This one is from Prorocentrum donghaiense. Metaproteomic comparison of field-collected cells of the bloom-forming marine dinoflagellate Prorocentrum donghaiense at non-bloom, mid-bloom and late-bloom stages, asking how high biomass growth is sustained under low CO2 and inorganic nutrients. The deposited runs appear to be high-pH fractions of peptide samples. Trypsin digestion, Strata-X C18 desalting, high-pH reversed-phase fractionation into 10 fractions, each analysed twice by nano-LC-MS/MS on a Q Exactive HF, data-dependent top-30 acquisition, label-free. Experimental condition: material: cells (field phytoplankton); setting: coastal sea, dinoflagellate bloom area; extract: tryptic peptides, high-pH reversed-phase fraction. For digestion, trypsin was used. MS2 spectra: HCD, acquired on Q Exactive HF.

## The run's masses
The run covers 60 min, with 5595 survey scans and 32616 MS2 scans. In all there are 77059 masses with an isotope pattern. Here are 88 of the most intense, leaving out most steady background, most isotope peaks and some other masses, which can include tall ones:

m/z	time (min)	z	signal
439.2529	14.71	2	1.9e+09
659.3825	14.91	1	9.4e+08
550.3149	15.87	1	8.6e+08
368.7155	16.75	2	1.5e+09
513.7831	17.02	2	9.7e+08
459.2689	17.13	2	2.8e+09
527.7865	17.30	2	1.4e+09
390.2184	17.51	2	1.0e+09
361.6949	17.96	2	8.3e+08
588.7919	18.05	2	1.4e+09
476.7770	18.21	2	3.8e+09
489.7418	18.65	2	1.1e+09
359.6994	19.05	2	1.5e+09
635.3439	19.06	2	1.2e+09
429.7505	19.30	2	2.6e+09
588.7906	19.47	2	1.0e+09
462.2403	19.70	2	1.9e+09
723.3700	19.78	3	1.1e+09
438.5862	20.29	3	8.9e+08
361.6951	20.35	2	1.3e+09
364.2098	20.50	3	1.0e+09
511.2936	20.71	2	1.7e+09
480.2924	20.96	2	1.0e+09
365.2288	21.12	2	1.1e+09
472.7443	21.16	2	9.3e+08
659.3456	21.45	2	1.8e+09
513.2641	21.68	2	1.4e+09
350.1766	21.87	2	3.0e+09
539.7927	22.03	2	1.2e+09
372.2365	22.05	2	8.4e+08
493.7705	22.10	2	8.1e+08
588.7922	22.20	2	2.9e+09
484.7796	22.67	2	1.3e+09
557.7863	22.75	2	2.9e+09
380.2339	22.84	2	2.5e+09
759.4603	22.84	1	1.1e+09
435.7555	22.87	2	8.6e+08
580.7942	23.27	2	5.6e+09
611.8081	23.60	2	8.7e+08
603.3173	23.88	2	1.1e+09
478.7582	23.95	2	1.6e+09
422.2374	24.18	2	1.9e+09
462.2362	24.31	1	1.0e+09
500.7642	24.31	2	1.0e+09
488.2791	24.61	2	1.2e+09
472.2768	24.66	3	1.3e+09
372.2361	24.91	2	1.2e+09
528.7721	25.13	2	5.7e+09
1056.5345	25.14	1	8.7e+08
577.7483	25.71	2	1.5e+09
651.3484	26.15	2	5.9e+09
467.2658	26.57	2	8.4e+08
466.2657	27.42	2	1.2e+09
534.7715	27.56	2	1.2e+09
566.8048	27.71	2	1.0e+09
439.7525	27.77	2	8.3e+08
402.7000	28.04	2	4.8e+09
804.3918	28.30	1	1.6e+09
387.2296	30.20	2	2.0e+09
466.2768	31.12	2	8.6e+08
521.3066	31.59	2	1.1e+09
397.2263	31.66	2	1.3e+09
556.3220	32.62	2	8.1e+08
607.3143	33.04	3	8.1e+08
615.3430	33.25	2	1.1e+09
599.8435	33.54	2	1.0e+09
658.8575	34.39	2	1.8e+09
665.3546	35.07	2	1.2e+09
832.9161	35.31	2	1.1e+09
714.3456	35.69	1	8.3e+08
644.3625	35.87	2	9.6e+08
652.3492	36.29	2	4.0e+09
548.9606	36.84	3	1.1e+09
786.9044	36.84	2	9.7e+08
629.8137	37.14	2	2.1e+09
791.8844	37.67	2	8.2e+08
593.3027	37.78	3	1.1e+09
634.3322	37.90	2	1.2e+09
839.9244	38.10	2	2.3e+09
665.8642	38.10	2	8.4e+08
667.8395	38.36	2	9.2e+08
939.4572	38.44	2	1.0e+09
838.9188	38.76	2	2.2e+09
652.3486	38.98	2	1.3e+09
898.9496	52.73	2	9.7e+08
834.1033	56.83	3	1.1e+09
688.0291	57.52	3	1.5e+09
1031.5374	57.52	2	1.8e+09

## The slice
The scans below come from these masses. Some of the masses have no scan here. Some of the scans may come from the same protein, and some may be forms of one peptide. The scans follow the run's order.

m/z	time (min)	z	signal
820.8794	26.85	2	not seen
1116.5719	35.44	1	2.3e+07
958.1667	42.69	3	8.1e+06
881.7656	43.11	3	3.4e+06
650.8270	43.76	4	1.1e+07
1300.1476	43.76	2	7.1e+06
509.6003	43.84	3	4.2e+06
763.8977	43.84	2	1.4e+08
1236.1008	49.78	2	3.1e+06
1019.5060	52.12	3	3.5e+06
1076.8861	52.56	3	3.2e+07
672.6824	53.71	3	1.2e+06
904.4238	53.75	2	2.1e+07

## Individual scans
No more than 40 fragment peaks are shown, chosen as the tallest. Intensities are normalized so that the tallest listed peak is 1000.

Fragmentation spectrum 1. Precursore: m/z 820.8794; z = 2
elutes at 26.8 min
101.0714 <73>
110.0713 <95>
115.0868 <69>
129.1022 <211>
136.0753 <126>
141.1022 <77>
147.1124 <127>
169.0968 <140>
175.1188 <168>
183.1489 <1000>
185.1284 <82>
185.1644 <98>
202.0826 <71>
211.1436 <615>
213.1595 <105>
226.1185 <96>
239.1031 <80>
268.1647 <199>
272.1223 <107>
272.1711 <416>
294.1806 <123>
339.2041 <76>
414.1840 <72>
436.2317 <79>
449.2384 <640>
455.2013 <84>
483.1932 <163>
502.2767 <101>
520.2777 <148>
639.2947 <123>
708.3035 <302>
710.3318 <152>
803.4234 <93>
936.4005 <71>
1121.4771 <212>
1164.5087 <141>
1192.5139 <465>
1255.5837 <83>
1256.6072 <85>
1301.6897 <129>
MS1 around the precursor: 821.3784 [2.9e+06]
Possible sequences: {"SNSGHPGAPMGQAPIGY": "probable"}
From: transketolase (PCOR1329_LOCUS21698, A0ABN9RKV8, Prorocentrum cordatum)
Peak annotations: y2 239.1031, y4 449.2384, y5 520.2777, b2 202.0826, b5 483.1932, b8 708.3035, b10 936.4005, b12 1121.4771, b13 1192.5139, a5 455.2013, int PGA 226.1185, int PIG 268.1647, int APIG 339.2041, Q immonium 101.0714, H immonium 110.0713, Y immonium 136.0753

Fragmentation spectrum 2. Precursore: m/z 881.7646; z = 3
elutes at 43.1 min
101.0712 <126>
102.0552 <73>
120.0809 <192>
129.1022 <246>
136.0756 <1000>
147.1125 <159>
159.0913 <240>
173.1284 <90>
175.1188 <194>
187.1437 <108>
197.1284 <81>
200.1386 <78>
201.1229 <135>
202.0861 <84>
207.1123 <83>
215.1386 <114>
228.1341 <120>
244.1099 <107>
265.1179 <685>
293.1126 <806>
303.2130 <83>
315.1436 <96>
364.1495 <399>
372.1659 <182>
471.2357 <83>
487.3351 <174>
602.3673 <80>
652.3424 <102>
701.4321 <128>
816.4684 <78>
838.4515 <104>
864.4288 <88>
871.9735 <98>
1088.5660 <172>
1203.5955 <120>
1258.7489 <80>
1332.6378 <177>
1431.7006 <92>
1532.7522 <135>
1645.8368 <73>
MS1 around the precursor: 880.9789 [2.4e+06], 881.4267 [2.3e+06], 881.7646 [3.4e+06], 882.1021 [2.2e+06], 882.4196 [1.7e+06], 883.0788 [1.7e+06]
Possible sequences: {"YEAYGWQVLTVEDGNTDVDAIRK as its M+1 isotope": "secure"}
From: transketolase (PCOR1329_LOCUS21698, A0ABN9RKV8, Prorocentrum cordatum)
Peak annotations: y1 147.1125, y2 303.2130, y4 487.3351, y5 602.3673, y6 701.4321, y10 1088.5660, y11 1203.5955, y12 1332.6378, y13 1431.7006, y14 1532.7522, y15 1645.8368, b2 293.1126, b3 364.1495, y1-H2O 129.1022, y3-NH3(2+) 200.1386, a2 265.1179, int TV-CO 173.1284, int LT-CO 187.1437, int LT-H2O 197.1284, int TV 201.1229, int LT 215.1386, int QV 228.1341, int GW 244.1099, int WQ 315.1436, int GWQ 372.1659, int GWQV 471.2357, Q immonium 101.0712, E immonium 102.0552, Y immonium 136.0756, W immonium 159.0913

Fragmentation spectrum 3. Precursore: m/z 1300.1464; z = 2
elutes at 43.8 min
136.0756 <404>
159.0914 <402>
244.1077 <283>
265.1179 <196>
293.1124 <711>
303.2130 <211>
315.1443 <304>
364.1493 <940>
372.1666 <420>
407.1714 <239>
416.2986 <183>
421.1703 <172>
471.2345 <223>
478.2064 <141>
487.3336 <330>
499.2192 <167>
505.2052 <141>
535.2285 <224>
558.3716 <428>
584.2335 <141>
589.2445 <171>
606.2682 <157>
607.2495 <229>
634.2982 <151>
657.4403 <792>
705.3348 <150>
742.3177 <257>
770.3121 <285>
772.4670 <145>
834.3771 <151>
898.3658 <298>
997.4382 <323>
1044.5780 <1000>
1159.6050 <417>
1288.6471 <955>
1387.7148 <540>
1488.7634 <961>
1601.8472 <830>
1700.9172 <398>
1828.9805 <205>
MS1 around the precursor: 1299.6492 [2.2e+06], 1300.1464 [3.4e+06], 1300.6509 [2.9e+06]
Possible sequences: {"YEAYGWQVLTVEDGNTDVAALRK as its M+1 isotope": "secure"}
From: a variant or close relative of transketolase (PCOR1329_LOCUS21698, A0ABN9RKV8, Prorocentrum cordatum)
Peak annotations: y2 303.2130, y3 416.2986, y4 487.3336, y5 558.3716, y6 657.4403, y7 772.4670, y10 1044.5780, y11 1159.6050, y12 1288.6471, y13 1387.7148, y14 1488.7634, y15 1601.8472, y16 1700.9172, y17 1828.9805, b2 293.1124, b3 364.1493, b5 584.2335, b6 770.3121, b7 898.3658, b8 997.4382, a2 265.1179, a6 742.3177, int GW 244.1077, int WQ 315.1443, int GWQ 372.1666, int YGW 407.1714, int EAYG 421.1703, int GWQV 471.2345, int AYGW 478.2064, int YGWQ 535.2285, Y immonium 136.0756, W immonium 159.0914

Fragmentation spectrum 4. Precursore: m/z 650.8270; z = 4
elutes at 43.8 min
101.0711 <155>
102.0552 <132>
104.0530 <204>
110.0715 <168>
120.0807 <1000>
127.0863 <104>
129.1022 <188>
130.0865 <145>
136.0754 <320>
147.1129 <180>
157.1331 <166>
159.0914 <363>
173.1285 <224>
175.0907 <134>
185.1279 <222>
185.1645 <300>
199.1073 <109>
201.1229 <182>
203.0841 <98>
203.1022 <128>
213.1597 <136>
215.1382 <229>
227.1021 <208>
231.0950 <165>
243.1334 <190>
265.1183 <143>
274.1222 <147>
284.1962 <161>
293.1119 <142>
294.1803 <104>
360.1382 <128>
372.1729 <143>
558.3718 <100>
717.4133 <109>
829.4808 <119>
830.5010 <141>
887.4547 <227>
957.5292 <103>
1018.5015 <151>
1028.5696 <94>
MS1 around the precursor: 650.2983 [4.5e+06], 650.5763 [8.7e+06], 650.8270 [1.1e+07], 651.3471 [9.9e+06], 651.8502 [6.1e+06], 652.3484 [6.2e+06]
Possible sequences: {"YEAYGWQVLTVEDGNTDVAALRK as its M+2 isotope": "uncertain"}
From: a variant or close relative of transketolase (PCOR1329_LOCUS21698, A0ABN9RKV8, Prorocentrum cordatum), if the peptide is right
Peak annotations: y1 147.1129, y5 558.3718, b2 293.1119, y1-H2O 129.1022, y1-NH3 130.0865, a2 265.1183, Q immonium 101.0711, E immonium 102.0552, Y immonium 136.0754, W immonium 159.0914

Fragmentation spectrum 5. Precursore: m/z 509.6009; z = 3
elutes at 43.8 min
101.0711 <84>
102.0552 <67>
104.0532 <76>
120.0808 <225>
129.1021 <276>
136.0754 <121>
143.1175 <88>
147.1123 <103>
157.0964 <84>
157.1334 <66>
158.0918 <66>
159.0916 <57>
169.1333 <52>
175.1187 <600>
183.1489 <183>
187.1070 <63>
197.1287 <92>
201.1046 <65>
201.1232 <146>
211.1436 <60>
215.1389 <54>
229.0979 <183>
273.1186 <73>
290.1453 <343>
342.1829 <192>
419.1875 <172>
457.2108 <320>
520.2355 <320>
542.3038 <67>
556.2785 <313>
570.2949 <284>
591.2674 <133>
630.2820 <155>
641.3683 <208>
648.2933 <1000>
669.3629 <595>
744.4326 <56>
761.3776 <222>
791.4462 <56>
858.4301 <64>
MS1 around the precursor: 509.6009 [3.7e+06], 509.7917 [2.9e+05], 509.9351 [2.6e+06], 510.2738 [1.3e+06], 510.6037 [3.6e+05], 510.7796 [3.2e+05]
Possible sequences: {"VPMIDLPLGATEDR": "secure"}
From: Mg-protoporphyrin IX chelatase (PCOR1329_LOCUS38964, A0ABN9TGR0, Prorocentrum cordatum)
Peak annotations: y1 175.1187, y2 290.1453, y3 419.1875, y4 520.2355, y5 591.2674, y6 648.2933, y7 761.3776, y8 858.4301, b2 197.1287, b5 556.2785, b6 669.3629, y1-NH3 158.0918, y2-NH3 273.1186, y6-H2O 630.2820, a2 169.1333, a6 641.3683, int LP-CO 183.1489, int PM-CO 201.1046, int LP 211.1436, int PM 229.0979, int PMI 342.1829, int PMID 457.2108, int PMIDL 570.2949, E immonium 102.0552, M immonium 104.0532

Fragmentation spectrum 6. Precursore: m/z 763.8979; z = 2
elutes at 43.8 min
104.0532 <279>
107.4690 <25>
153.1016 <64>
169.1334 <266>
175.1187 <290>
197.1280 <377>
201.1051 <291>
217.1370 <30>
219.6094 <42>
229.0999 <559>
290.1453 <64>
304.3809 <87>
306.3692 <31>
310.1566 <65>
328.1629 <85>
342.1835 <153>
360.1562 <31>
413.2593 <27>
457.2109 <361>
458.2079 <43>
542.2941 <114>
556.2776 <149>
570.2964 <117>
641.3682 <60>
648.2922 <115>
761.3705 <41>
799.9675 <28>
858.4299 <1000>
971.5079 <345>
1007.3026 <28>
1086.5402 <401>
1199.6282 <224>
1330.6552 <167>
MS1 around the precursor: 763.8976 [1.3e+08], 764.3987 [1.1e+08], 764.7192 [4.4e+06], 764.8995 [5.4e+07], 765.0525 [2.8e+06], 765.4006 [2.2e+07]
The same neutral mass as scan 5, in a different charge state and at about the same time. The peaks in common include that scan's b2, b5, y1, y2, y6, y7 and y8.
Possible sequences: {"VPMIDLPLGATEDR": "secure"}
From: Mg-protoporphyrin IX chelatase (PCOR1329_LOCUS38964, A0ABN9TGR0, Prorocentrum cordatum)
Peak annotations: y1 175.1187, y2 290.1453, y6 648.2922, y7 761.3705, y8 858.4299, y9 971.5079, y10 1086.5402, y11 1199.6282, y12 1330.6552, b2 197.1280, b5 556.2776, b3-H2O 310.1566, a2 169.1334, int PM-CO 201.1051, int PM 229.0999, int PMI 342.1835, int MID 360.1562, int PMID 457.2109, int PMIDL 570.2964, M immonium 104.0532

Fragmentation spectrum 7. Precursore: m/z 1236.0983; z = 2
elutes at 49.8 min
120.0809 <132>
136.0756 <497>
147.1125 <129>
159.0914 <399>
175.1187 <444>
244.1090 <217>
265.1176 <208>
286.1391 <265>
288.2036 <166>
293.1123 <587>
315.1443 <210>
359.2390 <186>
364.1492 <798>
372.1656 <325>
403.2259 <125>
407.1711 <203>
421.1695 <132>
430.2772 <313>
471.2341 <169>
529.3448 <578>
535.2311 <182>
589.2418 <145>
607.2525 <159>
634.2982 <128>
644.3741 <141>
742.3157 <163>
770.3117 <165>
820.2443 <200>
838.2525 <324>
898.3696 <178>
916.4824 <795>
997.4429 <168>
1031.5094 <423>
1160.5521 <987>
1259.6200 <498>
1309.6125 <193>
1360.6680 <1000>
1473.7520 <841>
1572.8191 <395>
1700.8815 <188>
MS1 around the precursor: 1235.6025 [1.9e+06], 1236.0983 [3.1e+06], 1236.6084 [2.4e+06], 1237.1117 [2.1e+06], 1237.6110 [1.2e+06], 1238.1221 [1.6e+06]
Possible sequences: {"YEAYGWQVLTVEDGNTDVAALR as its M+1 isotope": "secure"}
From: a variant or close relative of transketolase (PCOR1329_LOCUS21698, A0ABN9RKV8, Prorocentrum cordatum)
Peak annotations: y1 175.1187, y2 288.2036, y3 359.2390, y4 430.2772, y5 529.3448, y6 644.3741, y9 916.4824, y10 1031.5094, y11 1160.5521, y12 1259.6200, y13 1360.6680, y14 1473.7520, y15 1572.8191, y16 1700.8815, b2 293.1123, b3 364.1492, b6 770.3117, b7 898.3696, b8 997.4429, a2 265.1176, a6 742.3157, int GW 244.1090, int DVA 286.1391, int WQ 315.1443, int GWQ 372.1656, int YGW 407.1711, int EAYG 421.1695, int GWQV 471.2341, int YGWQ 535.2311, Y immonium 136.0756, W immonium 159.0914

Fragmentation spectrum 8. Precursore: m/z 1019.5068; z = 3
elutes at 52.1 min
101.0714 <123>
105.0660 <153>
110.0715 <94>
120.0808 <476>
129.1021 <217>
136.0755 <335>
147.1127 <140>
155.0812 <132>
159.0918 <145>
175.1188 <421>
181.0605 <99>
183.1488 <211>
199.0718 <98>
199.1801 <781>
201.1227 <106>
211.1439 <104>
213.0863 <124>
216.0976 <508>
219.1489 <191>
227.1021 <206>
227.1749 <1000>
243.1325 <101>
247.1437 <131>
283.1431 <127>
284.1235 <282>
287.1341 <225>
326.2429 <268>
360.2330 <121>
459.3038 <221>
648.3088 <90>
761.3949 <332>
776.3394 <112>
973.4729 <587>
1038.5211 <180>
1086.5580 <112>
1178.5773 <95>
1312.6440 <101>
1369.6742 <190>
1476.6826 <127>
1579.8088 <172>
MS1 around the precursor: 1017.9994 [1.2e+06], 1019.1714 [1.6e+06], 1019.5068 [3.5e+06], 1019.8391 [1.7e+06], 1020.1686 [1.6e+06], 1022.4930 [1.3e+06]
Possible sequences: {"LIVFYDDNGITIDGHTELSFTEDVGKR as its M+2 isotope": "uncertain", "LIVFYDDN(+0.98)GITIDGHTELSFTEDVGKR as its M+1 isotope": "outside chance"}
From: transketolase (PCOR1329_LOCUS21698, A0ABN9RKV8, Prorocentrum cordatum), if the peptide is right
Peak annotations for the first candidate: y1 175.1188, y3 360.2330, y4 459.3038, y9 1038.5211, b2 227.1749, b3 326.2429, a2 199.1801, int LS 201.1227, int VF-CO 219.1489, int EL 243.1325, int VF 247.1437, H immonium 110.0715, F immonium 120.0808, Y immonium 136.0755

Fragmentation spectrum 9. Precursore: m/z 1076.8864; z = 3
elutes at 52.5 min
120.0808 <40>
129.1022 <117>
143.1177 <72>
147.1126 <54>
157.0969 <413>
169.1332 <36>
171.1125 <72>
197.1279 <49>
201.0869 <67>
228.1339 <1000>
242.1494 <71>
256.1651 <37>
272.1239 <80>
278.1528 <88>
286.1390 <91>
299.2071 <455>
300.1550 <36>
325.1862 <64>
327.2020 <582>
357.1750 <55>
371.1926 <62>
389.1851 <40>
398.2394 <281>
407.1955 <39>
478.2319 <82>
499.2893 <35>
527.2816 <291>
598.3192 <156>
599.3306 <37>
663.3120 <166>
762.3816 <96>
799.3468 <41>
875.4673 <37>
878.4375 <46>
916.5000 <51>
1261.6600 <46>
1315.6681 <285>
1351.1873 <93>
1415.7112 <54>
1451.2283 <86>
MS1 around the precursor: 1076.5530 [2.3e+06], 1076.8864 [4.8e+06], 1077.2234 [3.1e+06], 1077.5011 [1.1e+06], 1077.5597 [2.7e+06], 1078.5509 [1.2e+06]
Possible sequences: {"AAAVAEAPAK(+43.01)TEEDARPVFPFAAIVGQAEMK": "outside chance"}
From: Mg-protoporphyrin IX chelatase (PCOR1329_LOCUS38964, A0ABN9TGR0, Prorocentrum cordatum), if the peptide is right
Peak annotations: y1 147.1126, y2 278.1528, y3 407.1955, y4 478.2319, y6 663.3120, y7 762.3816, y8 875.4673, y12 1261.6600, y17(2+) 916.5000, y1-H2O 129.1022, y3-H2O 389.1851, F immonium 120.0808

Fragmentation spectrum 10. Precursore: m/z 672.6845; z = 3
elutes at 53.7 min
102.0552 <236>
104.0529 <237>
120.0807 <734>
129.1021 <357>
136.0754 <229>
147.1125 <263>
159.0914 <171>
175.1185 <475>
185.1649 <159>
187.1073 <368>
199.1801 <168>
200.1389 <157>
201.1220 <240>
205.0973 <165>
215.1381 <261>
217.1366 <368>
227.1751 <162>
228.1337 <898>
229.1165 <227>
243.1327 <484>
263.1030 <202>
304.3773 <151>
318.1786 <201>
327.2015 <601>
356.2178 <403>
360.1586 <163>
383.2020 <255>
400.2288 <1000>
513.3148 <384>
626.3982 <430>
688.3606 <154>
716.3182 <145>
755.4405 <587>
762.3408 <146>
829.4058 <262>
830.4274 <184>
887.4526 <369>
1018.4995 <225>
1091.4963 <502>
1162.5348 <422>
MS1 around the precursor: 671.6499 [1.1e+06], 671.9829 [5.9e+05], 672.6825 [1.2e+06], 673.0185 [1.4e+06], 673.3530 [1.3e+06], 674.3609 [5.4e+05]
Possible sequences: {"(+42.01)-TSVDRDLFDAVELIPQR": "probable", "(+42.01)-TVSDRDLFDAVELIPQR": "outside chance"}
From: protein-tyrosine-phosphatase (PCOR1329_LOCUS45324, A0ABN9U572, Prorocentrum cordatum)
Peak annotations for the first candidate: y1 175.1185, y3 400.2288, y4 513.3148, y5 626.3982, y6 755.4405, b6 716.3182, b7 829.4058, b9 1091.4963, b10 1162.5348, y3-NH3 383.2020, int ELI 356.2178, E immonium 102.0552, F immonium 120.0807

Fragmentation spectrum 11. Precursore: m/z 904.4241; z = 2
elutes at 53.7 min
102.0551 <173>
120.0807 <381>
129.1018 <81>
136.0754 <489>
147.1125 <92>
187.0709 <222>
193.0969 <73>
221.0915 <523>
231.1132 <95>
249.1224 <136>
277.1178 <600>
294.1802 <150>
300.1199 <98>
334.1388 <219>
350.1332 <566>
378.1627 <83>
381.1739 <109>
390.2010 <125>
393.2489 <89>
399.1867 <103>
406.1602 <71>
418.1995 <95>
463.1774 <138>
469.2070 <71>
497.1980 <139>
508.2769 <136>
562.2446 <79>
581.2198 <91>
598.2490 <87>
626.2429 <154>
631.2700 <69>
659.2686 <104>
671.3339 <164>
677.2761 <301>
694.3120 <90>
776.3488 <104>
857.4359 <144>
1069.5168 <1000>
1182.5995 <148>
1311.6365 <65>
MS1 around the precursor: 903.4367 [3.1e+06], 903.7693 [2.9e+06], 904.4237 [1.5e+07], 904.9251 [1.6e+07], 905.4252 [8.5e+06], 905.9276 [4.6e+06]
Possible sequences: {"YGEFEIPDSVYDVFK": "secure"}
From: transketolase (PCOR1329_LOCUS21698, A0ABN9RKV8, Prorocentrum cordatum)
Peak annotations: y1 147.1125, y2 294.1802, y3 393.2489, y4 508.2769, y5 671.3339, y7 857.4359, y9 1069.5168, y10 1182.5995, y11 1311.6365, b2 221.0915, b3 350.1332, b4 497.1980, b5 626.2429, y1-H2O 129.1018, a2 193.0969, a4 469.2070, a5 598.2490, int GE 187.0709, int EF-CO 249.1224, int EF 277.1178, int PDS 300.1199, int GEF 334.1388, int VYD 378.1627, int FEI 390.2010, int PDSV 399.1867, int EFE 406.1602, int GEFE 463.1774, int PDSVY 562.2446, int PDSVYD 677.2761, E immonium 102.0551, F immonium 120.0807, Y immonium 136.0754

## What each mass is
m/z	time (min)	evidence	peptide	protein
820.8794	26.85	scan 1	SNSGHPGAPMGQAPIGY	transketolase (A0ABN9RKV8)
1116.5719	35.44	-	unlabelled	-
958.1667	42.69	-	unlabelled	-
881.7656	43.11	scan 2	YEAYGWQVLTVEDGNTDVDAIRK as its M+1 isotope	transketolase (A0ABN9RKV8)
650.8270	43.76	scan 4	YEAYGWQVLTVEDGNTDVAALRK as its M+2 isotope (only a guess)	a variant or close relative of transketolase (A0ABN9RKV8), if the peptide is right
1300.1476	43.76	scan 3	YEAYGWQVLTVEDGNTDVAALRK as its M+1 isotope	a variant or close relative of transketolase (A0ABN9RKV8)
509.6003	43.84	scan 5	VPMIDLPLGATEDR	Mg-protoporphyrin IX chelatase (A0ABN9TGR0)
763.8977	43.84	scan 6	VPMIDLPLGATEDR	Mg-protoporphyrin IX chelatase (A0ABN9TGR0)
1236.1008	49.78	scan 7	YEAYGWQVLTVEDGNTDVAALR as its M+1 isotope	a variant or close relative of transketolase (A0ABN9RKV8)
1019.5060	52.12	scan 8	LIVFYDDNGITIDGHTELSFTEDVGKR as its M+2 isotope (only a guess)	transketolase (A0ABN9RKV8), if the peptide is right
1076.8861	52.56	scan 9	AAAVAEAPAK(+43.01)TEEDARPVFPFAAIVGQAEMK (only a guess)	Mg-protoporphyrin IX chelatase (A0ABN9TGR0), if the peptide is right
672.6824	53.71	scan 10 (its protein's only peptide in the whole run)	(+42.01)-TSVDRDLFDAVELIPQR	protein-tyrosine-phosphatase (A0ABN9U572) (rests on one peptide)
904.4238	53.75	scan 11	YGEFEIPDSVYDVFK	transketolase (A0ABN9RKV8)

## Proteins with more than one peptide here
- Scans 1, 2, 3, 7 and 11: 5 peptides of transketolase (PCOR1329_LOCUS21698, A0ABN9RKV8, Prorocentrum cordatum) or of its close relatives. Scans 4 and 8 may belong here too.